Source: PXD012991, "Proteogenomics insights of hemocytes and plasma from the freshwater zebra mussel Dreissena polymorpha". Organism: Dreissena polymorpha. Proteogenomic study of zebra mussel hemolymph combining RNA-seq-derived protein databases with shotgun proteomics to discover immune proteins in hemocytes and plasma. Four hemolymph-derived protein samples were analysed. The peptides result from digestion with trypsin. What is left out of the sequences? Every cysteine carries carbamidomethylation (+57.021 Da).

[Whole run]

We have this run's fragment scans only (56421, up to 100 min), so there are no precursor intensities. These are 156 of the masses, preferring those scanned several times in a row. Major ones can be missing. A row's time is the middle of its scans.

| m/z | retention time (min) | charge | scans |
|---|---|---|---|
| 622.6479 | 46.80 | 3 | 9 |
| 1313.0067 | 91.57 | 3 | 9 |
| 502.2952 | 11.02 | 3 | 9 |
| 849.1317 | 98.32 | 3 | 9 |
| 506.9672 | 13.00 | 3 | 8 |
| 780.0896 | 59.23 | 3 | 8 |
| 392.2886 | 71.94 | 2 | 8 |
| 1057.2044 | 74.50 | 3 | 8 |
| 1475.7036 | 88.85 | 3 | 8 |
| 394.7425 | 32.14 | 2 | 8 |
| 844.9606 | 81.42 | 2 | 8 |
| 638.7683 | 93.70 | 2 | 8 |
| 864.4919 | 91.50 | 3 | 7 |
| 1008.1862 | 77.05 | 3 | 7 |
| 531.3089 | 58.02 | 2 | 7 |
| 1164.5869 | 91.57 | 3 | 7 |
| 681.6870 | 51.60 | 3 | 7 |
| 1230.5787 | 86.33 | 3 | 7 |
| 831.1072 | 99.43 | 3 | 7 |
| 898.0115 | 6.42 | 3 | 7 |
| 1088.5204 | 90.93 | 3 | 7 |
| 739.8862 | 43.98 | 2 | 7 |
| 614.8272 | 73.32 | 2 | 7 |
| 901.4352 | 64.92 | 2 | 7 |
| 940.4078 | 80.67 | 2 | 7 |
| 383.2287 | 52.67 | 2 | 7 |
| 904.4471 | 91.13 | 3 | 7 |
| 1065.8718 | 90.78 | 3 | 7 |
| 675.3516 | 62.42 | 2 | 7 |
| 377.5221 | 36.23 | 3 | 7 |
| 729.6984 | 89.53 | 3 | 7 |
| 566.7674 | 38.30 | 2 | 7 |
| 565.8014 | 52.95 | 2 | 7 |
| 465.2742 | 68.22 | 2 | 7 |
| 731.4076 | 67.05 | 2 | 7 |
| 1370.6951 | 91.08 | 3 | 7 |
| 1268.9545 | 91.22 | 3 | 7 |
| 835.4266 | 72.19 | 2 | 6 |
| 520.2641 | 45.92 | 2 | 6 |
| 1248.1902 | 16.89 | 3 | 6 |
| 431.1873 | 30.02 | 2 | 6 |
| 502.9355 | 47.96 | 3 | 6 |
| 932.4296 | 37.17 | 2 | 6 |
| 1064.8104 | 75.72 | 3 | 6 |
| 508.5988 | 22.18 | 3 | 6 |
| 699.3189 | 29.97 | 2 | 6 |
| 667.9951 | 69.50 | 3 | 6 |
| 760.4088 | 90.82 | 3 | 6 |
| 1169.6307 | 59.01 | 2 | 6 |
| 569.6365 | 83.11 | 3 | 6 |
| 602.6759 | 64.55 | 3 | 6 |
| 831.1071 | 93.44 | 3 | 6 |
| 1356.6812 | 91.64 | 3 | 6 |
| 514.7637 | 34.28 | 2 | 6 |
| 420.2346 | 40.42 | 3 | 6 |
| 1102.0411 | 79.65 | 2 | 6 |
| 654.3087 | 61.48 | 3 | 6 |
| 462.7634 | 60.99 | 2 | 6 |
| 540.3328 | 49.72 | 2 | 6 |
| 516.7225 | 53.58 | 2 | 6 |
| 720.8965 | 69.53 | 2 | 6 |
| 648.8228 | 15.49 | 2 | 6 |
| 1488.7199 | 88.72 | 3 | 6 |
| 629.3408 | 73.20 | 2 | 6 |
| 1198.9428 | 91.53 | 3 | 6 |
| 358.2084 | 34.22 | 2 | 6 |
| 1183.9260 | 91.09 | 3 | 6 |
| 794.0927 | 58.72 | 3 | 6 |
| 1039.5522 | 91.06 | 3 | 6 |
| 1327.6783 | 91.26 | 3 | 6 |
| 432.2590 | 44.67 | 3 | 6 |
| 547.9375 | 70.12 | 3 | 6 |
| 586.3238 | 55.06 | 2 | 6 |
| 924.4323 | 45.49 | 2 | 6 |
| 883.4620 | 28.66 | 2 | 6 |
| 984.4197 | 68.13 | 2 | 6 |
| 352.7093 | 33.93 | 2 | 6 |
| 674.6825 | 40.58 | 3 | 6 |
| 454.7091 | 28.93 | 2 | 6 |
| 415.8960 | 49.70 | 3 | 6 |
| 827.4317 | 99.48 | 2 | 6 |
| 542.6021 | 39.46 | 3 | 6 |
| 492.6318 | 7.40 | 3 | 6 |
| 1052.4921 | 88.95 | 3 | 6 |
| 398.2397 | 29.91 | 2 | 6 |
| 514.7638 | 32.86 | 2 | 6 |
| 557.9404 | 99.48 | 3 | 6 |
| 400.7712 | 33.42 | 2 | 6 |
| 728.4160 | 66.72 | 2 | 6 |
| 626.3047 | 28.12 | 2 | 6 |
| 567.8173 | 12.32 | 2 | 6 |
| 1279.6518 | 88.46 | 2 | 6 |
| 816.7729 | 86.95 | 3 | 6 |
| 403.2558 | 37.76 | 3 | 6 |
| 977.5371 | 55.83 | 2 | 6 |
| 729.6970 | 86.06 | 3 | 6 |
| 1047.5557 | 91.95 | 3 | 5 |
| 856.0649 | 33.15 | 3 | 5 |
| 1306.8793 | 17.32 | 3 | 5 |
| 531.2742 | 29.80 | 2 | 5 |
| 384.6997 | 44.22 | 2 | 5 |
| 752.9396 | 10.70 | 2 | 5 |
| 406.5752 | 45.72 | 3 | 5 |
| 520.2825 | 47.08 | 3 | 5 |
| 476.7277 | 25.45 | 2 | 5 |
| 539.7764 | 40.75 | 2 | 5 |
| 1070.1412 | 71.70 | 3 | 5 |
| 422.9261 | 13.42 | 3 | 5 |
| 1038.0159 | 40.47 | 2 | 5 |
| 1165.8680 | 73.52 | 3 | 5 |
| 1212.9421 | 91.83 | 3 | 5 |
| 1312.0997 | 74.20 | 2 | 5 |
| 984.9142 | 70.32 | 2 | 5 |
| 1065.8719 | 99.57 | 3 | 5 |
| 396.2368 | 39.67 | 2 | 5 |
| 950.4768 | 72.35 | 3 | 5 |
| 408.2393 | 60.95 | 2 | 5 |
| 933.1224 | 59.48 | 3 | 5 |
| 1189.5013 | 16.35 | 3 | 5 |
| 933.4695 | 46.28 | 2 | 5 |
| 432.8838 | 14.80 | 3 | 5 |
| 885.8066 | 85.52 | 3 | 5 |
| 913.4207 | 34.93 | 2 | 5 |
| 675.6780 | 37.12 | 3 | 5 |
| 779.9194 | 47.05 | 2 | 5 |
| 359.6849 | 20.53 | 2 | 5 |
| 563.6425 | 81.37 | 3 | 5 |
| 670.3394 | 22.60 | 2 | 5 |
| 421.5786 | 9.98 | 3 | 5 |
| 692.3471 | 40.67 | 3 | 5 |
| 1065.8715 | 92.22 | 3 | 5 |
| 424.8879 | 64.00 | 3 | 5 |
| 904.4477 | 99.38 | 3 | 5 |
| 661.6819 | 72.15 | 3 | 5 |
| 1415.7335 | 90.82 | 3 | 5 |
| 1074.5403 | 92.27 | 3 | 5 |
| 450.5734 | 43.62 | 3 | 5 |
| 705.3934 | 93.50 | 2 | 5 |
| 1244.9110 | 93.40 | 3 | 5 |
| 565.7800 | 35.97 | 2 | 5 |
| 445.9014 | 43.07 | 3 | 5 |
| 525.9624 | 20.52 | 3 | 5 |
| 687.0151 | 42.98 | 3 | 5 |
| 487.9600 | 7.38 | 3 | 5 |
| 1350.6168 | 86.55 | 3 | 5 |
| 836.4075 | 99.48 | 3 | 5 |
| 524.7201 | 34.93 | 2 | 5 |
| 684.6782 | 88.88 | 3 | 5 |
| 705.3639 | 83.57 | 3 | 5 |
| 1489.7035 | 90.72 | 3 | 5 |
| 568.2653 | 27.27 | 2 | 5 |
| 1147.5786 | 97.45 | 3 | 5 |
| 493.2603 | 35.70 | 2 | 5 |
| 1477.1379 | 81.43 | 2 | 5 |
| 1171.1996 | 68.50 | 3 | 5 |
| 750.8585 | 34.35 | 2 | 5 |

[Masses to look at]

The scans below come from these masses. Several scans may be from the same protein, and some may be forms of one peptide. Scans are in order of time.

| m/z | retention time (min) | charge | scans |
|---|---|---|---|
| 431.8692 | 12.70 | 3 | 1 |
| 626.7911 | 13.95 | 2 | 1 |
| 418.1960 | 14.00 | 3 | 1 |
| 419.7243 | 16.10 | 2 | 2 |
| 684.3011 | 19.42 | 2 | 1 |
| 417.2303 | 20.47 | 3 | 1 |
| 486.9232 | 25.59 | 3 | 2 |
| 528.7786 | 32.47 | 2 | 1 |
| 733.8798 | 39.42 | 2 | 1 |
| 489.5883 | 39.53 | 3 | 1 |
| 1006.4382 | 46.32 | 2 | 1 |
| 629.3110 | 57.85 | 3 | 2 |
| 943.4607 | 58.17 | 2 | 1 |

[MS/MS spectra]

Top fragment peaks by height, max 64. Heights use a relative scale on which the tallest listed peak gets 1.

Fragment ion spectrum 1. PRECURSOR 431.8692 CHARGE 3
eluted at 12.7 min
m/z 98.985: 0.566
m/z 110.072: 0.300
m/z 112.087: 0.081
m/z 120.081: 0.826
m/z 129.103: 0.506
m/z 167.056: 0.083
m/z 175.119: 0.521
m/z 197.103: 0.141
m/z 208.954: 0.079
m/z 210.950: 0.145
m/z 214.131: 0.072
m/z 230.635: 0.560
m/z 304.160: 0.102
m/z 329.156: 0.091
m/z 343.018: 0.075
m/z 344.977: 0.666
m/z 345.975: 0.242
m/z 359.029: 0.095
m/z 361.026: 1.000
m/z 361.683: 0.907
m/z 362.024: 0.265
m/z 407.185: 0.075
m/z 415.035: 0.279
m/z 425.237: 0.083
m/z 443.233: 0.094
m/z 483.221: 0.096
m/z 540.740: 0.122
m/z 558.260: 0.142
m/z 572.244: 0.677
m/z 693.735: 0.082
First choice: GRDQDFDRER, probability 0.99
Annotated peaks:
m/z 98.985: 0.566 (?)
m/z 110.072: 0.300 (?)
m/z 112.087: 0.081 (imm. R-NH3)
m/z 120.081: 0.826 (imm. F)
m/z 129.103: 0.506 (?)
m/z 167.056: 0.083 (?)
m/z 175.119: 0.521 (y1)
m/z 197.103: 0.141 (b2-NH3)
m/z 208.954: 0.079 (?)
m/z 210.950: 0.145 (?)
m/z 214.131: 0.072 (b2)
m/z 230.635: 0.560 (y3 2+)
m/z 304.160: 0.102 (y2)
m/z 329.156: 0.091 (b3)
m/z 343.018: 0.075 (?)
m/z 344.977: 0.666 (?)
m/z 345.975: 0.242 (?)
m/z 359.029: 0.095 (?)
m/z 361.026: 1.000 (?)
m/z 361.683: 0.907 (y5 2+)
m/z 362.024: 0.265 (?)
m/z 407.185: 0.075 (?)
m/z 415.035: 0.279 (?)
m/z 425.237: 0.083 (?)
m/z 443.233: 0.094 (y3-NH3)
m/z 483.221: 0.096 (y7 2+)
m/z 540.740: 0.122 (y8 2+)
m/z 558.260: 0.142 (y4-NH3)
m/z 572.244: 0.677 (b5)
m/z 693.735: 0.082 (?)

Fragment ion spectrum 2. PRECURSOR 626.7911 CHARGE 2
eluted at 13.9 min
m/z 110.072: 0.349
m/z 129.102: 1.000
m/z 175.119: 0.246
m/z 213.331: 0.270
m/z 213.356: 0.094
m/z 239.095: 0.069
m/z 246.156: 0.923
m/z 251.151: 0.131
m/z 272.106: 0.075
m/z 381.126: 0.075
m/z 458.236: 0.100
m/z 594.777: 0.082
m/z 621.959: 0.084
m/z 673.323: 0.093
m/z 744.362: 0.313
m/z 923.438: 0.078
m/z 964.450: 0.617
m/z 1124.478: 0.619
First choice: KCGYATNPDAR, probability 0.99
Annotated peaks:
m/z 110.072: 0.349 (?)
m/z 129.102: 1.000 (?)
m/z 175.119: 0.246 (y1)
m/z 213.331: 0.270 (?)
m/z 213.356: 0.094 (?)
m/z 239.095: 0.069 (?)
m/z 246.156: 0.923 (y2)
m/z 251.151: 0.131 (?)
m/z 272.106: 0.075 (b2-NH3)
m/z 381.126: 0.075 (?)
m/z 458.236: 0.100 (y4)
m/z 594.777: 0.082 (?)
m/z 621.959: 0.084 (?)
m/z 673.323: 0.093 (y6)
m/z 744.362: 0.313 (y7)
m/z 923.438: 0.078 (?)
m/z 964.450: 0.617 (y9)
m/z 1124.478: 0.619 (y10)

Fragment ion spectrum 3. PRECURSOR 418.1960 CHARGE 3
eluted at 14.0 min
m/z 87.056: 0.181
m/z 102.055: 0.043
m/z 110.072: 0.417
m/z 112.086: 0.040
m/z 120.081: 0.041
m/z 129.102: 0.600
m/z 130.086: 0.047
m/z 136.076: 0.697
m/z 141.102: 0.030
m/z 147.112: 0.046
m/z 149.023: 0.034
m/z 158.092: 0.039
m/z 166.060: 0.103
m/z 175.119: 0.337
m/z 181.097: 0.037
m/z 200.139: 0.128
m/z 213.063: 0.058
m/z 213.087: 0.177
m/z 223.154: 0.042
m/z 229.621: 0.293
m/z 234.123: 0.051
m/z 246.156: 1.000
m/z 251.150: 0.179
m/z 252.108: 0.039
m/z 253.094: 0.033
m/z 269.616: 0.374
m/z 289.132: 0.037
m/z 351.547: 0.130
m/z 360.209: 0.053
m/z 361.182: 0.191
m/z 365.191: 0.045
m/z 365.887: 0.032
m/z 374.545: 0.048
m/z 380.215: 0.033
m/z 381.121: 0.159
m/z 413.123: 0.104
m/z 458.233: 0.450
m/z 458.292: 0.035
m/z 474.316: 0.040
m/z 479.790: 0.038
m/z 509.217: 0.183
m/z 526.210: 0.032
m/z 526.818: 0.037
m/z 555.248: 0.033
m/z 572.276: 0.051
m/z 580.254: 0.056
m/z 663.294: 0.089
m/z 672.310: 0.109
The same neutral mass as scan 2, in a different charge state and at about the same time. Recurring here: that scan's y1, y2 and y4.
First choice: KCGYATNPDAR, probability 0.99
Annotated peaks:
m/z 87.056: 0.181 (imm. N)
m/z 102.055: 0.043 (?)
m/z 110.072: 0.417 (?)
m/z 112.086: 0.040 (imm. R-NH3)
m/z 120.081: 0.041 (?)
m/z 129.102: 0.600 (?)
m/z 130.086: 0.047 (?)
m/z 136.076: 0.697 (imm. Y)
m/z 141.102: 0.030 (?)
m/z 147.112: 0.046 (?)
m/z 149.023: 0.034 (?)
m/z 158.092: 0.039 (y1-NH3)
m/z 166.060: 0.103 (?)
m/z 175.119: 0.337 (y1)
m/z 181.097: 0.037 (y3 2+)
m/z 200.139: 0.128 (?)
m/z 213.063: 0.058 (?)
m/z 213.087: 0.177 (internal PD)
m/z 223.154: 0.042 (?)
m/z 229.621: 0.293 (y4 2+)
m/z 234.123: 0.051 (?)
m/z 246.156: 1.000 (y2)
m/z 251.150: 0.179 (?)
m/z 252.108: 0.039 (?)
m/z 253.094: 0.033 (?)
m/z 269.616: 0.374 (?)
m/z 289.132: 0.037 (b2)
m/z 351.547: 0.130 (?)
m/z 360.209: 0.053 (?)
m/z 361.182: 0.191 (y3)
m/z 365.191: 0.045 (?)
m/z 365.887: 0.032 (?)
m/z 374.545: 0.048 (?)
m/z 380.215: 0.033 (?)
m/z 381.121: 0.159 (internal CGY)
m/z 413.123: 0.104 (?)
m/z 458.233: 0.450 (y4)
m/z 458.292: 0.035 (?)
m/z 474.316: 0.040 (?)
m/z 479.790: 0.038 (?)
m/z 509.217: 0.183 (b4)
m/z 526.210: 0.032 (?)
m/z 526.818: 0.037 (?)
m/z 555.248: 0.033 (y5-NH3)
m/z 572.276: 0.051 (y5)
m/z 580.254: 0.056 (b5)
m/z 663.294: 0.089 (b6-H2O)
m/z 672.310: 0.109 (?)

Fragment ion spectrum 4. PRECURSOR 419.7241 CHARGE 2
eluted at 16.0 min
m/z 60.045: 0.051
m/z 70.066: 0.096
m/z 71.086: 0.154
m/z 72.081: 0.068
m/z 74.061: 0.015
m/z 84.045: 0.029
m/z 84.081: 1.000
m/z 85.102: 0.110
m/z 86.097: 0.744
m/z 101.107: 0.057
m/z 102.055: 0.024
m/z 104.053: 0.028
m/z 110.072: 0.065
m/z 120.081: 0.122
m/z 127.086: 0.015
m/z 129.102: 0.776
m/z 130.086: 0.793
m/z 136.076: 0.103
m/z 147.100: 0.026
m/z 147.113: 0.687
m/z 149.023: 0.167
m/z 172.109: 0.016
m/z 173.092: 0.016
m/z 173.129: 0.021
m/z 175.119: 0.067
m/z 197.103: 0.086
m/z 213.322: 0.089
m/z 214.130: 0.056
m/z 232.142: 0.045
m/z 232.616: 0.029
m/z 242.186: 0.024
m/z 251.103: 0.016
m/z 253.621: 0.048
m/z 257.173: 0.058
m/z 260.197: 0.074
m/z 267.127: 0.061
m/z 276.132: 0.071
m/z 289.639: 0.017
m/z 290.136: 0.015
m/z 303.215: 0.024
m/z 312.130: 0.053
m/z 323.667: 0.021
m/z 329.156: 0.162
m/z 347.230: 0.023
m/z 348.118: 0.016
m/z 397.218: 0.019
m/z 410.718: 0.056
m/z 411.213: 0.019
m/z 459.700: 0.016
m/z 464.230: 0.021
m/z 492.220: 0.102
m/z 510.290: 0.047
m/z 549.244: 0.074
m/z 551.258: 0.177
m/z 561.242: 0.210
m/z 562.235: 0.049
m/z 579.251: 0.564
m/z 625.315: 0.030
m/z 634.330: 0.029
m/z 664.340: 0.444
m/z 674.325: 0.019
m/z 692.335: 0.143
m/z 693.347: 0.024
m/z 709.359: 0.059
First choice: GRDYSLK, probability 0.99
Annotated peaks:
m/z 60.045: 0.051 (imm. S)
m/z 70.066: 0.096 (?)
m/z 71.086: 0.154 (?)
m/z 72.081: 0.068 (?)
m/z 74.061: 0.015 (?)
m/z 84.045: 0.029 (?)
m/z 84.081: 1.000 (imm. K-NH3)
m/z 85.102: 0.110 (?)
m/z 86.097: 0.744 (imm. L/I)
m/z 101.107: 0.057 (imm. K)
m/z 102.055: 0.024 (?)
m/z 104.053: 0.028 (?)
m/z 110.072: 0.065 (?)
m/z 120.081: 0.122 (?)
m/z 127.086: 0.015 (?)
m/z 129.102: 0.776 (y1-H2O)
m/z 130.086: 0.793 (y1-NH3)
m/z 136.076: 0.103 (imm. Y)
m/z 147.100: 0.026 (?)
m/z 147.113: 0.687 (y1)
m/z 149.023: 0.167 (?)
m/z 172.109: 0.016 (?)
m/z 173.092: 0.016 (?)
m/z 173.129: 0.021 (?)
m/z 175.119: 0.067 (?)
m/z 197.103: 0.086 (b2-NH3)
m/z 213.322: 0.089 (?)
m/z 214.130: 0.056 (b2)
m/z 232.142: 0.045 (?)
m/z 232.616: 0.029 (?)
m/z 242.186: 0.024 (y2-H2O)
m/z 251.103: 0.016 (internal YS)
m/z 253.621: 0.048 (?)
m/z 257.173: 0.058 (?)
m/z 260.197: 0.074 (y2)
m/z 267.127: 0.061 (?)
m/z 276.132: 0.071 (?)
m/z 289.639: 0.017 (?)
m/z 290.136: 0.015 (?)
m/z 303.215: 0.024 (?)
m/z 312.130: 0.053 (b3-NH3)
m/z 323.667: 0.021 (?)
m/z 329.156: 0.162 (b3)
m/z 347.230: 0.023 (y3)
m/z 348.118: 0.016 (?)
m/z 397.218: 0.019 (?)
m/z 410.718: 0.056 (precursor-H2O 2+)
m/z 411.213: 0.019 (precursor-NH3 2+)
m/z 459.700: 0.016 (?)
m/z 464.230: 0.021 (?)
m/z 492.220: 0.102 (b4)
m/z 510.290: 0.047 (y4)
m/z 549.244: 0.074 (?)
m/z 551.258: 0.177 (a5)
m/z 561.242: 0.210 (b5-H2O)
m/z 562.235: 0.049 (?)
m/z 579.251: 0.564 (b5)
m/z 625.315: 0.030 (y5)
m/z 634.330: 0.029 (?)
m/z 664.340: 0.444 (a6)
m/z 674.325: 0.019 (b6-H2O)
m/z 692.335: 0.143 (b6)
m/z 693.347: 0.024 (?)
m/z 709.359: 0.059 (?)

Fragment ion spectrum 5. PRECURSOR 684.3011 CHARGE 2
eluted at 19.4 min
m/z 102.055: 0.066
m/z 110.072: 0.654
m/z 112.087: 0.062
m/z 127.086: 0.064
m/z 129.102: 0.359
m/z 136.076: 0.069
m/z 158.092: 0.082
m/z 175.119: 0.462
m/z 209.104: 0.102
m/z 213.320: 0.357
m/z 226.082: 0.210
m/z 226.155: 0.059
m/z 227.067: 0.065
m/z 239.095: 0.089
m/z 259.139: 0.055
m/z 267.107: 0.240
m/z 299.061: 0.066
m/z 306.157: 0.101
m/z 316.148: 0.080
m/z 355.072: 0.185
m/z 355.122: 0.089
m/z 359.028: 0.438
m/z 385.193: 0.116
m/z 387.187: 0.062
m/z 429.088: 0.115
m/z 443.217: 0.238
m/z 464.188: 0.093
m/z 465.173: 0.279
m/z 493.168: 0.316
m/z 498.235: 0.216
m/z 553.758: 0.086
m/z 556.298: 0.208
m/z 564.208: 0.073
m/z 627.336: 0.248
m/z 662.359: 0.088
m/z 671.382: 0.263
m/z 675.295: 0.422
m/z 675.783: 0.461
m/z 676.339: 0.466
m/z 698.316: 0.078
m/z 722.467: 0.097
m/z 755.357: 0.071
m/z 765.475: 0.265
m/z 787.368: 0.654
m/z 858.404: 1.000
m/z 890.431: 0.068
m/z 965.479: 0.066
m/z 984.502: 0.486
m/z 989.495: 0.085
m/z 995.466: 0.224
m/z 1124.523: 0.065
First choice: QDEHACALHMR, probability 0.99
Annotated peaks:
m/z 102.055: 0.066 (imm. E)
m/z 110.072: 0.654 (imm. H)
m/z 112.087: 0.062 (imm. R-NH3)
m/z 127.086: 0.064 (?)
m/z 129.102: 0.359 (?)
m/z 136.076: 0.069 (?)
m/z 158.092: 0.082 (y1-NH3)
m/z 175.119: 0.462 (y1)
m/z 209.104: 0.102 (internal HA)
m/z 213.320: 0.357 (?)
m/z 226.082: 0.210 (b2-H2O)
m/z 226.155: 0.059 (?)
m/z 227.067: 0.065 (b2-NH3)
m/z 239.095: 0.089 (?)
m/z 259.139: 0.055 (?)
m/z 267.107: 0.240 (internal EH)
m/z 299.061: 0.066 (?)
m/z 306.157: 0.101 (y2)
m/z 316.148: 0.080 (?)
m/z 355.072: 0.185 (?)
m/z 355.122: 0.089 (b3-H2O)
m/z 359.028: 0.438 (?)
m/z 385.193: 0.116 (?)
m/z 387.187: 0.062 (?)
m/z 429.088: 0.115 (?)
m/z 443.217: 0.238 (y3)
m/z 464.188: 0.093 (?)
m/z 465.173: 0.279 (?)
m/z 493.168: 0.316 (b4-NH3)
m/z 498.235: 0.216 (y8 2+)
m/z 553.758: 0.086 (y9-H2O 2+)
m/z 556.298: 0.208 (y4)
m/z 564.208: 0.073 (b5-NH3)
m/z 627.336: 0.248 (y5)
m/z 662.359: 0.088 (?)
m/z 671.382: 0.263 (?)
m/z 675.295: 0.422 (precursor-H2O 2+)
m/z 675.783: 0.461 (precursor-NH3 2+)
m/z 676.339: 0.466 (?)
m/z 698.316: 0.078 (?)
m/z 722.467: 0.097 (?)
m/z 755.357: 0.071 (?)
m/z 765.475: 0.265 (?)
m/z 787.368: 0.654 (y6)
m/z 858.404: 1.000 (y7)
m/z 890.431: 0.068 (?)
m/z 965.479: 0.066 (?)
m/z 984.502: 0.486 (?)
m/z 989.495: 0.085 (?)
m/z 995.466: 0.224 (y8)
m/z 1124.523: 0.065 (?)

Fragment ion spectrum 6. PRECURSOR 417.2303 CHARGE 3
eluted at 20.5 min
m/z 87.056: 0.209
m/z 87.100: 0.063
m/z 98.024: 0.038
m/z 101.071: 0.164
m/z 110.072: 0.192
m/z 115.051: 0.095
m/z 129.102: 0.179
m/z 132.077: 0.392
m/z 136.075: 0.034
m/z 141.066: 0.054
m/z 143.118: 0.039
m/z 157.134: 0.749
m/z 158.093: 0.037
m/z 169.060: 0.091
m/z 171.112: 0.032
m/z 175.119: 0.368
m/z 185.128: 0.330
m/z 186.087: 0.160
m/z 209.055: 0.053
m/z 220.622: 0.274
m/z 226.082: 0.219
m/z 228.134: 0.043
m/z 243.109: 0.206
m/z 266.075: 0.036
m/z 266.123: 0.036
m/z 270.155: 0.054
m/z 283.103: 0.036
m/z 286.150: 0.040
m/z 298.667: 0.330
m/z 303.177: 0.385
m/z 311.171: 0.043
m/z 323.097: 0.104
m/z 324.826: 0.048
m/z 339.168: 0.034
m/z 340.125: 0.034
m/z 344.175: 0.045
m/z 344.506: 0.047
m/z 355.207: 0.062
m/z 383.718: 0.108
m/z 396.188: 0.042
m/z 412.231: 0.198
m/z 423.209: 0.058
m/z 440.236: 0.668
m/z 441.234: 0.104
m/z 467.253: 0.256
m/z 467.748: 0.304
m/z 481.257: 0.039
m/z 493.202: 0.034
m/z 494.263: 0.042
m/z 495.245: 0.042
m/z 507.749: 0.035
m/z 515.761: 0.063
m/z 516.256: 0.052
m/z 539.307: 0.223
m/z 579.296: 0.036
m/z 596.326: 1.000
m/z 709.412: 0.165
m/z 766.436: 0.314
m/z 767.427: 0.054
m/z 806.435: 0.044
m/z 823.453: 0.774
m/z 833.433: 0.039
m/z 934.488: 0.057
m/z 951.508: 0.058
First choice: no peptide assigned

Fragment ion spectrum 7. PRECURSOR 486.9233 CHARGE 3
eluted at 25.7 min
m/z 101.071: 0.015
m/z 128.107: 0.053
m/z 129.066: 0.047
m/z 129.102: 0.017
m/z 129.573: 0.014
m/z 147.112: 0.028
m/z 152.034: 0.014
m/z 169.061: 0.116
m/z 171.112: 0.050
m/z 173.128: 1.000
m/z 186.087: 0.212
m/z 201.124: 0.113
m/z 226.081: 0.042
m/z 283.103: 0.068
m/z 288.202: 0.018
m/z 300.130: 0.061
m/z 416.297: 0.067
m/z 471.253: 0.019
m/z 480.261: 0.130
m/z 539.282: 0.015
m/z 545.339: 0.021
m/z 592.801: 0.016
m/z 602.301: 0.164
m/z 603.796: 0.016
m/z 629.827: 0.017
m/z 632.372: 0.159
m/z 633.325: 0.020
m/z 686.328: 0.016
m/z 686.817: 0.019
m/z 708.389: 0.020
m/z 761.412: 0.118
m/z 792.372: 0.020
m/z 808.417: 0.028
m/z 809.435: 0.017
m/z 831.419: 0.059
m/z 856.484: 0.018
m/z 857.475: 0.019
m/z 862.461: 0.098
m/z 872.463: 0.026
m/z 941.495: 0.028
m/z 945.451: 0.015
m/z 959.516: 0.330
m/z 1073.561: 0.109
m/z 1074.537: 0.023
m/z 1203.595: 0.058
First choice: SLGQNPTESEIRK, probability 0.99
Annotated peaks:
m/z 101.071: 0.015 (imm. Q)
m/z 128.107: 0.053 (?)
m/z 129.066: 0.047 (?)
m/z 129.102: 0.017 (y1-H2O)
m/z 129.573: 0.014 (?)
m/z 147.112: 0.028 (y1)
m/z 152.034: 0.014 (?)
m/z 169.061: 0.116 (?)
m/z 171.112: 0.050 (internal LG)
m/z 173.128: 1.000 (a2)
m/z 186.087: 0.212 (internal GQ)
m/z 201.124: 0.113 (b2)
m/z 226.081: 0.042 (?)
m/z 283.103: 0.068 (?)
m/z 288.202: 0.018 (?)
m/z 300.130: 0.061 (internal GQN)
m/z 416.297: 0.067 (y3)
m/z 471.253: 0.019 (y8-H2O 2+)
m/z 480.261: 0.130 (y8 2+)
m/z 539.282: 0.015 (?)
m/z 545.339: 0.021 (y4)
m/z 592.801: 0.016 (y10-NH3 2+)
m/z 602.301: 0.164 (?)
m/z 603.796: 0.016 (?)
m/z 629.827: 0.017 (y11 2+)
m/z 632.372: 0.159 (y5)
m/z 633.325: 0.020 (?)
m/z 686.328: 0.016 (?)
m/z 686.817: 0.019 (?)
m/z 708.389: 0.020 (?)
m/z 761.412: 0.118 (y6)
m/z 792.372: 0.020 (?)
m/z 808.417: 0.028 (?)
m/z 809.435: 0.017 (?)
m/z 831.419: 0.059 (?)
m/z 856.484: 0.018 (?)
m/z 857.475: 0.019 (?)
m/z 862.461: 0.098 (y7)
m/z 872.463: 0.026 (?)
m/z 941.495: 0.028 (y8-H2O)
m/z 945.451: 0.015 (?)
m/z 959.516: 0.330 (y8)
m/z 1073.561: 0.109 (y9)
m/z 1074.537: 0.023 (?)
m/z 1203.595: 0.058 (?)

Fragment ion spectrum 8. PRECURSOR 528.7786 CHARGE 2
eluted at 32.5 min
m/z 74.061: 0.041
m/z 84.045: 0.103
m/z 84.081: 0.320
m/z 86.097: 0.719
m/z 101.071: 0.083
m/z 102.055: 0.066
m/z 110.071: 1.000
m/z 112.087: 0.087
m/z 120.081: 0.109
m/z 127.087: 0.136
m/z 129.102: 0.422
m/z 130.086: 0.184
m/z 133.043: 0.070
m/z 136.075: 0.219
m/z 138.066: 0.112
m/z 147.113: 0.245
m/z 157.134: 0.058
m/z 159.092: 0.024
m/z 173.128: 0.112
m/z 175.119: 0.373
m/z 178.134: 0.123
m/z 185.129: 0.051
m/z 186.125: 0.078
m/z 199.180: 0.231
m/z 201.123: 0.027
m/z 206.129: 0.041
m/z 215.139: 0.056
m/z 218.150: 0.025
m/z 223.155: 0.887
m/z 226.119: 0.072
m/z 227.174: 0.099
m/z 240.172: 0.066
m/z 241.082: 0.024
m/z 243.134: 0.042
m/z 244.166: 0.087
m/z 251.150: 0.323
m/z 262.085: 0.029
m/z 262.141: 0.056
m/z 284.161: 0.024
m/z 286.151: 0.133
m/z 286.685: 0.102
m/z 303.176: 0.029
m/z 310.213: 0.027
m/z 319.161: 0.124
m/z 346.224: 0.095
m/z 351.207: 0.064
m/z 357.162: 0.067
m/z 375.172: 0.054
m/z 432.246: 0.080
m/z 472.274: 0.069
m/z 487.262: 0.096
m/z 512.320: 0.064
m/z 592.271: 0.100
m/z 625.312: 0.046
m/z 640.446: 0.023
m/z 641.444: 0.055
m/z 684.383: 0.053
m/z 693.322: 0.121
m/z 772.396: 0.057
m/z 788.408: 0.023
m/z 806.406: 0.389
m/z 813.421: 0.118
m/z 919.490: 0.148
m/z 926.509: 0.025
First choice: HILTCLGDK, probability 0.99
Annotated peaks:
m/z 74.061: 0.041 (imm. T)
m/z 84.045: 0.103 (?)
m/z 84.081: 0.320 (imm. K-NH3)
m/z 86.097: 0.719 (imm. L/I)
m/z 101.071: 0.083 (?)
m/z 102.055: 0.066 (?)
m/z 110.071: 1.000 (imm. H)
m/z 112.087: 0.087 (?)
m/z 120.081: 0.109 (?)
m/z 127.087: 0.136 (?)
m/z 129.102: 0.422 (y1-H2O)
m/z 130.086: 0.184 (y1-NH3)
m/z 133.043: 0.070 (imm. C(cam))
m/z 136.075: 0.219 (?)
m/z 138.066: 0.112 (?)
m/z 147.113: 0.245 (y1)
m/z 157.134: 0.058 (?)
m/z 159.092: 0.024 (?)
m/z 173.128: 0.112 (?)
m/z 175.119: 0.373 (?)
m/z 178.134: 0.123 (?)
m/z 185.129: 0.051 (?)
m/z 186.125: 0.078 (?)
m/z 199.180: 0.231 (internal IL-CO)
m/z 201.123: 0.027 (?)
m/z 206.129: 0.041 (?)
m/z 215.139: 0.056 (internal LT)
m/z 218.150: 0.025 (?)
m/z 223.155: 0.887 (a2)
m/z 226.119: 0.072 (?)
m/z 227.174: 0.099 (internal IL)
m/z 240.172: 0.066 (?)
m/z 241.082: 0.024 (?)
m/z 243.134: 0.042 (?)
m/z 244.166: 0.087 (?)
m/z 251.150: 0.323 (b2)
m/z 262.085: 0.029 (internal TC)
m/z 262.141: 0.056 (y2)
m/z 284.161: 0.024 (?)
m/z 286.151: 0.133 (?)
m/z 286.685: 0.102 (?)
m/z 303.176: 0.029 (?)
m/z 310.213: 0.027 (?)
m/z 319.161: 0.124 (y3)
m/z 346.224: 0.095 (b3-H2O)
m/z 351.207: 0.064 (?)
m/z 357.162: 0.067 (internal LTC-H2O)
m/z 375.172: 0.054 (internal LTC)
m/z 432.246: 0.080 (y4)
m/z 472.274: 0.069 (?)
m/z 487.262: 0.096 (?)
m/z 512.320: 0.064 (?)
m/z 592.271: 0.100 (y5)
m/z 625.312: 0.046 (b5)
m/z 640.446: 0.023 (?)
m/z 641.444: 0.055 (?)
m/z 684.383: 0.053 (?)
m/z 693.322: 0.121 (y6)
m/z 772.396: 0.057 (?)
m/z 788.408: 0.023 (?)
m/z 806.406: 0.389 (y7)
m/z 813.421: 0.118 (?)
m/z 919.490: 0.148 (y8)
m/z 926.509: 0.025 (?)

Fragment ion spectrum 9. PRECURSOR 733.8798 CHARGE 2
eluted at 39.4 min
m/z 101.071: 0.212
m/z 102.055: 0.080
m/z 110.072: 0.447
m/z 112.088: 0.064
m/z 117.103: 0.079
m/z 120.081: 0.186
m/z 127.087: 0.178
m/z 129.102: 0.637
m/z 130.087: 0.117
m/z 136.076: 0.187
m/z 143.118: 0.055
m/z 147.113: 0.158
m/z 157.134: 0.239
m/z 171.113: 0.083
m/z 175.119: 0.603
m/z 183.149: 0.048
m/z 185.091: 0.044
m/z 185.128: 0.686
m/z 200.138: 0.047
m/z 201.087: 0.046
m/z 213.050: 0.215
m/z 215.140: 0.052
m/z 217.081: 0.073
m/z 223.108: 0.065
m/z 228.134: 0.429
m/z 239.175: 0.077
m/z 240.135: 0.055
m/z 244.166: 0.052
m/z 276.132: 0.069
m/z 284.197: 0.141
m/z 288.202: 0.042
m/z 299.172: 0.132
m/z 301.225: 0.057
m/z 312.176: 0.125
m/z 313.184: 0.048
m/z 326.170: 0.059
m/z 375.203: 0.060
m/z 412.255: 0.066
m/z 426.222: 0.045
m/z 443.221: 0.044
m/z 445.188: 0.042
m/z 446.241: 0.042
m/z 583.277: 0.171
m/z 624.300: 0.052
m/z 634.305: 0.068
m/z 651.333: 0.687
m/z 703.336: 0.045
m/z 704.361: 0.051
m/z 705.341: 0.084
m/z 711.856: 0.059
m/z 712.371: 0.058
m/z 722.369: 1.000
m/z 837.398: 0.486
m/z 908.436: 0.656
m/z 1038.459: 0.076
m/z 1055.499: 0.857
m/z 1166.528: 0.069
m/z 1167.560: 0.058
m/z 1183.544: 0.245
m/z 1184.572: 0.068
First choice: LAVQFADAPQNHR, probability 0.99
Annotated peaks:
m/z 101.071: 0.212 (imm. Q)
m/z 102.055: 0.080 (?)
m/z 110.072: 0.447 (imm. H)
m/z 112.088: 0.064 (imm. R-NH3)
m/z 117.103: 0.079 (?)
m/z 120.081: 0.186 (imm. F)
m/z 127.087: 0.178 (?)
m/z 129.102: 0.637 (?)
m/z 130.087: 0.117 (?)
m/z 136.076: 0.187 (?)
m/z 143.118: 0.055 (internal AV-CO)
m/z 147.113: 0.158 (?)
m/z 157.134: 0.239 (a2)
m/z 171.113: 0.083 (internal AV)
m/z 175.119: 0.603 (y1)
m/z 183.149: 0.048 (?)
m/z 185.091: 0.044 (?)
m/z 185.128: 0.686 (b2)
m/z 200.138: 0.047 (internal VQ-CO)
m/z 201.087: 0.046 (?)
m/z 213.050: 0.215 (?)
m/z 215.140: 0.052 (?)
m/z 217.081: 0.073 (?)
m/z 223.108: 0.065 (?)
m/z 228.134: 0.429 (internal VQ)
m/z 239.175: 0.077 (?)
m/z 240.135: 0.055 (?)
m/z 244.166: 0.052 (?)
m/z 276.132: 0.069 (internal QF)
m/z 284.197: 0.141 (b3)
m/z 288.202: 0.042 (?)
m/z 299.172: 0.132 (internal AVQ)
m/z 301.225: 0.057 (?)
m/z 312.176: 0.125 (y2)
m/z 313.184: 0.048 (?)
m/z 326.170: 0.059 (?)
m/z 375.203: 0.060 (internal VQF)
m/z 412.255: 0.066 (b4)
m/z 426.222: 0.045 (y3)
m/z 443.221: 0.044 (?)
m/z 445.188: 0.042 (?)
m/z 446.241: 0.042 (internal AVQF)
m/z 583.277: 0.171 (y10-H2O 2+)
m/z 624.300: 0.052 (?)
m/z 634.305: 0.068 (y5-NH3)
m/z 651.333: 0.687 (y5)
m/z 703.336: 0.045 (?)
m/z 704.361: 0.051 (?)
m/z 705.341: 0.084 (y6-NH3)
m/z 711.856: 0.059 (?)
m/z 712.371: 0.058 (?)
m/z 722.369: 1.000 (y6)
m/z 837.398: 0.486 (y7)
m/z 908.436: 0.656 (y8)
m/z 1038.459: 0.076 (?)
m/z 1055.499: 0.857 (y9)
m/z 1166.528: 0.069 (y10-NH3)
m/z 1167.560: 0.058 (?)
m/z 1183.544: 0.245 (?)
m/z 1184.572: 0.068 (?)

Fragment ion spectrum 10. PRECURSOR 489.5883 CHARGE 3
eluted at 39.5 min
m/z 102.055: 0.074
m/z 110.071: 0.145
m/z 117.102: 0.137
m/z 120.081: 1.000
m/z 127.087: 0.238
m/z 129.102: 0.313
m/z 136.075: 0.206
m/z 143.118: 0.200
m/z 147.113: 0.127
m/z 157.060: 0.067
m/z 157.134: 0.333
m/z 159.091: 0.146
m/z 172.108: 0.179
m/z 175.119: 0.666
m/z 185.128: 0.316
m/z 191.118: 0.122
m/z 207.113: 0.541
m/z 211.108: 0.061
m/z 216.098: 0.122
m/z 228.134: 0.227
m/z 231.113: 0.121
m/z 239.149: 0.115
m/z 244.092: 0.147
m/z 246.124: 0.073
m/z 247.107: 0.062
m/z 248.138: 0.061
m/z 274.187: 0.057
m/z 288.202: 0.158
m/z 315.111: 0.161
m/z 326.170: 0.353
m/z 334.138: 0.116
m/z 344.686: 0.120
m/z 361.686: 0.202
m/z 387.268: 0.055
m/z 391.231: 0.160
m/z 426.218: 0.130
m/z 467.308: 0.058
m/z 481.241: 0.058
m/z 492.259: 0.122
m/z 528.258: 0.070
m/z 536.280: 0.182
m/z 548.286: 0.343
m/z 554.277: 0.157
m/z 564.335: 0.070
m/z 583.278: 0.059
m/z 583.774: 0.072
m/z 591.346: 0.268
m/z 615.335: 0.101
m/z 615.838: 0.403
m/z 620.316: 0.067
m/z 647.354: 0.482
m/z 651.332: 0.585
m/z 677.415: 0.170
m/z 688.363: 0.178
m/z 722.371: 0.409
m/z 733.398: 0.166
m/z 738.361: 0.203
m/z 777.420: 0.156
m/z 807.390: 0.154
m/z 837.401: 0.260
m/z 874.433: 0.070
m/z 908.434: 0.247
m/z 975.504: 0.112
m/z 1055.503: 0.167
Same neutral mass as scan 9, at another charge and at about the same time. Recurring here: that scan's b2, y1, y3, y5, y6, y7, y8 and y9.
First choice: LAVQFADAPQNHR, probability 0.99
Annotated peaks:
m/z 102.055: 0.074 (?)
m/z 110.071: 0.145 (imm. H)
m/z 117.102: 0.137 (?)
m/z 120.081: 1.000 (imm. F)
m/z 127.087: 0.238 (?)
m/z 129.102: 0.313 (?)
m/z 136.075: 0.206 (?)
m/z 143.118: 0.200 (?)
m/z 147.113: 0.127 (?)
m/z 157.060: 0.067 (?)
m/z 157.134: 0.333 (a2)
m/z 159.091: 0.146 (?)
m/z 172.108: 0.179 (?)
m/z 175.119: 0.666 (y1)
m/z 185.128: 0.316 (b2)
m/z 191.118: 0.122 (?)
m/z 207.113: 0.541 (?)
m/z 211.108: 0.061 (?)
m/z 216.098: 0.122 (?)
m/z 228.134: 0.227 (internal VQ)
m/z 231.113: 0.121 (?)
m/z 239.149: 0.115 (?)
m/z 244.092: 0.147 (?)
m/z 246.124: 0.073 (?)
m/z 247.107: 0.062 (?)
m/z 248.138: 0.061 (?)
m/z 274.187: 0.057 (?)
m/z 288.202: 0.158 (?)
m/z 315.111: 0.161 (?)
m/z 326.170: 0.353 (y5 2+)
m/z 334.138: 0.116 (internal FAD)
m/z 344.686: 0.120 (?)
m/z 361.686: 0.202 (y6 2+)
m/z 387.268: 0.055 (?)
m/z 391.231: 0.160 (?)
m/z 426.218: 0.130 (y3)
m/z 467.308: 0.058 (?)
m/z 481.241: 0.058 (?)
m/z 492.259: 0.122 (?)
m/z 528.258: 0.070 (y9 2+)
m/z 536.280: 0.182 (?)
m/z 548.286: 0.343 (?)
m/z 554.277: 0.157 (y4)
m/z 564.335: 0.070 (?)
m/z 583.278: 0.059 (y10-H2O 2+)
m/z 583.774: 0.072 (y10-NH3 2+)
m/z 591.346: 0.268 (?)
m/z 615.335: 0.101 (?)
m/z 615.838: 0.403 (?)
m/z 620.316: 0.067 (?)
m/z 647.354: 0.482 (?)
m/z 651.332: 0.585 (y5)
m/z 677.415: 0.170 (?)
m/z 688.363: 0.178 (?)
m/z 722.371: 0.409 (y6)
m/z 733.398: 0.166 (?)
m/z 738.361: 0.203 (?)
m/z 777.420: 0.156 (?)
m/z 807.390: 0.154 (?)
m/z 837.401: 0.260 (y7)
m/z 874.433: 0.070 (?)
m/z 908.434: 0.247 (y8)
m/z 975.504: 0.112 (?)
m/z 1055.503: 0.167 (y9)

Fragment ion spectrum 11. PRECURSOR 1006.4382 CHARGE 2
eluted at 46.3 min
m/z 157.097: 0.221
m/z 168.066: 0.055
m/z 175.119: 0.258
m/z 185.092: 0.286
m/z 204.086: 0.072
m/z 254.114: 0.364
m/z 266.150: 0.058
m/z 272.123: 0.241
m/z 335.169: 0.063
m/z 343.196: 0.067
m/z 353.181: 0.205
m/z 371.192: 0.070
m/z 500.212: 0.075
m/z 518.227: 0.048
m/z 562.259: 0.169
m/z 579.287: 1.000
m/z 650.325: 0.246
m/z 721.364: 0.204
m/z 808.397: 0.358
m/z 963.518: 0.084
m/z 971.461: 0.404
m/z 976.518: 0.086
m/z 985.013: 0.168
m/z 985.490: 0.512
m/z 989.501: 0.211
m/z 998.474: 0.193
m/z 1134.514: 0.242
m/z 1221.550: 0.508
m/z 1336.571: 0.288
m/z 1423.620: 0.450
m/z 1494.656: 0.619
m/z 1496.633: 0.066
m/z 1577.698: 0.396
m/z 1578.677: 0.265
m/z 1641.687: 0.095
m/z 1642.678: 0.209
First choice: SPSVM[+15.9949]ASDSYYSAAPGSYR, probability 0.99
Annotated peaks:
m/z 157.097: 0.221 (a2)
m/z 168.066: 0.055 (?)
m/z 175.119: 0.258 (y1)
m/z 185.092: 0.286 (b2)
m/z 204.086: 0.072 (?)
m/z 254.114: 0.364 (b3-H2O)
m/z 266.150: 0.058 (?)
m/z 272.123: 0.241 (b3)
m/z 335.169: 0.063 (?)
m/z 343.196: 0.067 (a4)
m/z 353.181: 0.205 (b4-H2O)
m/z 371.192: 0.070 (b4)
m/z 500.212: 0.075 (b5-H2O)
m/z 518.227: 0.048 (b5)
m/z 562.259: 0.169 (y5-NH3)
m/z 579.287: 1.000 (y5)
m/z 650.325: 0.246 (y6)
m/z 721.364: 0.204 (y7)
m/z 808.397: 0.358 (y8)
m/z 963.518: 0.084 (?)
m/z 971.461: 0.404 (y9)
m/z 976.518: 0.086 (?)
m/z 985.013: 0.168 (?)
m/z 985.490: 0.512 (?)
m/z 989.501: 0.211 (?)
m/z 998.474: 0.193 (?)
m/z 1134.514: 0.242 (y10)
m/z 1221.550: 0.508 (y11)
m/z 1336.571: 0.288 (y12)
m/z 1423.620: 0.450 (y13)
m/z 1494.656: 0.619 (y14)
m/z 1496.633: 0.066 (?)
m/z 1577.698: 0.396 (?)
m/z 1578.677: 0.265 (?)
m/z 1641.687: 0.095 (y15)
m/z 1642.678: 0.209 (?)

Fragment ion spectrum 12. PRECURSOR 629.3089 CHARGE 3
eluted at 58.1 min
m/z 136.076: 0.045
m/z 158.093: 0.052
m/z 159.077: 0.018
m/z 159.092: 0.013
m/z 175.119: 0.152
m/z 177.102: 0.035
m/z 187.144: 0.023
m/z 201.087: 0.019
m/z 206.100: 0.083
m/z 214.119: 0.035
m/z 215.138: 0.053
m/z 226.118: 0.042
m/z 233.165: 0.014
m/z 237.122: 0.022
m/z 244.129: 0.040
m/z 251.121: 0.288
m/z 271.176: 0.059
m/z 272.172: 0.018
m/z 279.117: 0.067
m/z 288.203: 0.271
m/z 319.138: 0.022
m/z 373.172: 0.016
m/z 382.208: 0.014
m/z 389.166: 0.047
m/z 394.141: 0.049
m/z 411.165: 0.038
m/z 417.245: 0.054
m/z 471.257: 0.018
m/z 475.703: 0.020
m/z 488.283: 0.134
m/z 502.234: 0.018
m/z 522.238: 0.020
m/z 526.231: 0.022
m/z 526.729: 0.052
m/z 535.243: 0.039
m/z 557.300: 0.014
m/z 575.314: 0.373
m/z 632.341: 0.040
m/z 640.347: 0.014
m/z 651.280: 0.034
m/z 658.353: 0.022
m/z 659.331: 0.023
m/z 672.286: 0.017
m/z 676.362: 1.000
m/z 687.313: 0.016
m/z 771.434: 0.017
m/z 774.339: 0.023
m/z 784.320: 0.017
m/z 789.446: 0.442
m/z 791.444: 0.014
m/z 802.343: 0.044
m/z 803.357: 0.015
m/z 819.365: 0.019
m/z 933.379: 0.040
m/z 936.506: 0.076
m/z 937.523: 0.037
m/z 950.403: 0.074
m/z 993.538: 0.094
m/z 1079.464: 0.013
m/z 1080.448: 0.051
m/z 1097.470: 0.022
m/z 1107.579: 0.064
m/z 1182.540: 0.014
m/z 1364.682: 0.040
First choice: MFDKEQNGFITSAELR, probability 0.99
Annotated peaks:
m/z 136.076: 0.045 (?)
m/z 158.093: 0.052 (y1-NH3)
m/z 159.077: 0.018 (internal SA)
m/z 159.092: 0.013 (?)
m/z 175.119: 0.152 (y1)
m/z 177.102: 0.035 (?)
m/z 187.144: 0.023 (internal IT-CO)
m/z 201.087: 0.019 (internal AE)
m/z 206.100: 0.083 (?)
m/z 214.119: 0.035 (?)
m/z 215.138: 0.053 (internal IT)
m/z 226.118: 0.042 (?)
m/z 233.165: 0.014 (?)
m/z 237.122: 0.022 (?)
m/z 244.129: 0.040 (internal DK)
m/z 251.121: 0.288 (a2)
m/z 271.176: 0.059 (y2-NH3)
m/z 272.172: 0.018 (?)
m/z 279.117: 0.067 (b2)
m/z 288.203: 0.271 (y2)
m/z 319.138: 0.022 (internal NGF)
m/z 373.172: 0.016 (internal DKE)
m/z 382.208: 0.014 (?)
m/z 389.166: 0.047 (internal TSAE)
m/z 394.141: 0.049 (b3)
m/z 411.165: 0.038 (?)
m/z 417.245: 0.054 (y3)
m/z 471.257: 0.018 (y4-NH3)
m/z 475.703: 0.020 (b8 2+)
m/z 488.283: 0.134 (y4)
m/z 502.234: 0.018 (?)
m/z 522.238: 0.020 (b4)
m/z 526.231: 0.022 (?)
m/z 526.729: 0.052 (?)
m/z 535.243: 0.039 (?)
m/z 557.300: 0.014 (y5-H2O)
m/z 575.314: 0.373 (y5)
m/z 632.341: 0.040 (?)
m/z 640.347: 0.014 (?)
m/z 651.280: 0.034 (b5)
m/z 658.353: 0.022 (y6-H2O)
m/z 659.331: 0.023 (y6-NH3)
m/z 672.286: 0.017 (?)
m/z 676.362: 1.000 (y6)
m/z 687.313: 0.016 (?)
m/z 771.434: 0.017 (y7-H2O)
m/z 774.339: 0.023 (?)
m/z 784.320: 0.017 (?)
m/z 789.446: 0.442 (y7)
m/z 791.444: 0.014 (?)
m/z 802.343: 0.044 (?)
m/z 803.357: 0.015 (?)
m/z 819.365: 0.019 (?)
m/z 933.379: 0.040 (b8-NH3)
m/z 936.506: 0.076 (y8)
m/z 937.523: 0.037 (?)
m/z 950.403: 0.074 (b8)
m/z 993.538: 0.094 (y9)
m/z 1079.464: 0.013 (b9-H2O)
m/z 1080.448: 0.051 (b9-NH3)
m/z 1097.470: 0.022 (b9)
m/z 1107.579: 0.064 (y10)
m/z 1182.540: 0.014 (?)
m/z 1364.682: 0.040 (y12)

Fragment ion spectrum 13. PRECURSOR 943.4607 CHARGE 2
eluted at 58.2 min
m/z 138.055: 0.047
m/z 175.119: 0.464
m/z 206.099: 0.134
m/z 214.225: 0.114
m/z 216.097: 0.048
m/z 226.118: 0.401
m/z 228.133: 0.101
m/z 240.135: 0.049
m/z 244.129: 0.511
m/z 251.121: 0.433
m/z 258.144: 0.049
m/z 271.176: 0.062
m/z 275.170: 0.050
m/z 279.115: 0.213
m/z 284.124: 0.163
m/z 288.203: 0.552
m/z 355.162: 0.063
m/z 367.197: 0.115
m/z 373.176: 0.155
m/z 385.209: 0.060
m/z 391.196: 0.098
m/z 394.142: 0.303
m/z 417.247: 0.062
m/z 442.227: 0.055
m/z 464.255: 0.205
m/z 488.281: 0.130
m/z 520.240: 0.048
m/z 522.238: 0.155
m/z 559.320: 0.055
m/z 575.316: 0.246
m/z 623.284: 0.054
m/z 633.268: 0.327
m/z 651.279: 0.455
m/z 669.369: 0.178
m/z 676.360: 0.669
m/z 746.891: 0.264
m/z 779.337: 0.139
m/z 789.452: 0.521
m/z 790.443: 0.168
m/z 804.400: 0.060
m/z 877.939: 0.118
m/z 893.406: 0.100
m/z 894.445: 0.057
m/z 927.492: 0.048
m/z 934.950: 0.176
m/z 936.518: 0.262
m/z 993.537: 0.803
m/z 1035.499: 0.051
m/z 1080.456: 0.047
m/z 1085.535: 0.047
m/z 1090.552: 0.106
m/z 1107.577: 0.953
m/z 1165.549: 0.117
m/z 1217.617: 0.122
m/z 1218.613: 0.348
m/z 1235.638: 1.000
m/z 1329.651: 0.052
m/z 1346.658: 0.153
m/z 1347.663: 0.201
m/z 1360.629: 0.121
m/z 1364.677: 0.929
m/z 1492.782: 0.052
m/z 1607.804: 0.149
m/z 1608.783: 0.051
The same neutral mass as scan 12, at another charge and at about the same time. The peaks in common include that scan's y4, y5, y6, y7, y8, y9, y10 and y12.
First choice: MFDKEQNGFITSAELR, probability 0.99
Annotated peaks:
m/z 138.055: 0.047 (?)
m/z 175.119: 0.464 (y1)
m/z 206.099: 0.134 (?)
m/z 214.225: 0.114 (?)
m/z 216.097: 0.048 (?)
m/z 226.118: 0.401 (?)
m/z 228.133: 0.101 (?)
m/z 240.135: 0.049 (internal KE-H2O)
m/z 244.129: 0.511 (internal DK)
m/z 251.121: 0.433 (a2)
m/z 258.144: 0.049 (internal KE)
m/z 271.176: 0.062 (y2-NH3)
m/z 275.170: 0.050 (?)
m/z 279.115: 0.213 (b2)
m/z 284.124: 0.163 (?)
m/z 288.203: 0.552 (y2)
m/z 355.162: 0.063 (?)
m/z 367.197: 0.115 (?)
m/z 373.176: 0.155 (?)
m/z 385.209: 0.060 (?)
m/z 391.196: 0.098 (internal FDK)
m/z 394.142: 0.303 (b3)
m/z 417.247: 0.062 (y3)
m/z 442.227: 0.055 (?)
m/z 464.255: 0.205 (?)
m/z 488.281: 0.130 (y4)
m/z 520.240: 0.048 (internal FDKE)
m/z 522.238: 0.155 (b4)
m/z 559.320: 0.055 (?)
m/z 575.316: 0.246 (y5)
m/z 623.284: 0.054 (a5)
m/z 633.268: 0.327 (b5-H2O)
m/z 651.279: 0.455 (b5)
m/z 669.369: 0.178 (?)
m/z 676.360: 0.669 (y6)
m/z 746.891: 0.264 (y13 2+)
m/z 779.337: 0.139 (b6)
m/z 789.452: 0.521 (y7)
m/z 790.443: 0.168 (?)
m/z 804.400: 0.060 (y14 2+)
m/z 877.939: 0.118 (y15 2+)
m/z 893.406: 0.100 (?)
m/z 894.445: 0.057 (?)
m/z 927.492: 0.048 (?)
m/z 934.950: 0.176 (precursor-NH3 2+)
m/z 936.518: 0.262 (y8)
m/z 993.537: 0.803 (y9)
m/z 1035.499: 0.051 (?)
m/z 1080.456: 0.047 (b9-NH3)
m/z 1085.535: 0.047 (?)
m/z 1090.552: 0.106 (y10-NH3)
m/z 1107.577: 0.953 (y10)
m/z 1165.549: 0.117 (?)
m/z 1217.617: 0.122 (y11-H2O)
m/z 1218.613: 0.348 (y11-NH3)
m/z 1235.638: 1.000 (y11)
m/z 1329.651: 0.052 (?)
m/z 1346.658: 0.153 (y12-H2O)
m/z 1347.663: 0.201 (y12-NH3)
m/z 1360.629: 0.121 (?)
m/z 1364.677: 0.929 (y12)
m/z 1492.782: 0.052 (y13)
m/z 1607.804: 0.149 (y14)
m/z 1608.783: 0.051 (?)

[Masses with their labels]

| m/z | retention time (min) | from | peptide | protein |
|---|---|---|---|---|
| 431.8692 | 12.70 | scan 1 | GRDQDFDRER | RRM domain-containing protein (A0A9D4CCS4) |
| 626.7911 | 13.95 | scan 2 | KCGYATNPDAR | EF-hand domain-containing protein (A0A9D4BQB1) |
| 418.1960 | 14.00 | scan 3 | KCGYATNPDAR | EF-hand domain-containing protein (A0A9D4BQB1) |
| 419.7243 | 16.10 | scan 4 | GRDYSLK | Fibrinogen C-terminal domain-containing protein (A0A9D4BSM4) |
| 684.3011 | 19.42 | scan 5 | QDEHACALHMR | Fibrinogen C-terminal domain-containing protein (A0A9D4BSM4) |
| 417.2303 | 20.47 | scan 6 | no label | - |
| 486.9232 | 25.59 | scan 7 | SLGQNPTESEIRK | EF-hand domain-containing protein (A0A9D4BQB1) |
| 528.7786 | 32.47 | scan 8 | HILTCLGDK | EF-hand domain-containing protein (A0A9D4BQB1) |
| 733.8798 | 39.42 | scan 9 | LAVQFADAPQNHR | RRM domain-containing protein (A0A9D4CCS4) |
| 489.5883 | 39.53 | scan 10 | LAVQFADAPQNHR | RRM domain-containing protein (A0A9D4CCS4) |
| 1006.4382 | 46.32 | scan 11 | SPSVM[+15.9949]ASDSYYSAAPGSYR | RRM domain-containing protein (A0A9D4CCS4) |
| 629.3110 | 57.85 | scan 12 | MFDKEQNGFITSAELR | EF-hand domain-containing protein (A0A9D4BQB1) |
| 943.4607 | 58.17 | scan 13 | MFDKEQNGFITSAELR | EF-hand domain-containing protein (A0A9D4BQB1) |

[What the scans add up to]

- Scans 1, 9, 10 and 11: 3 peptides of RRM domain-containing protein (DPMN_064743, A0A9D4CCS4). These scans cover residues 227-236 and 367-398 of its 577 residues.
- Scans 2, 3, 7, 8, 12 and 13: 4 peptides of EF-hand domain-containing protein (DPMN_078217, A0A9D4BQB1). These scans cover residues 38-60 and 91-115 of its 147 residues.
- Scans 4 and 5: 2 peptides of Fibrinogen C-terminal domain-containing protein (DPMN_067195, A0A9D4BSM4). These scans cover residues 55-65 and 106-112 of its 121 residues.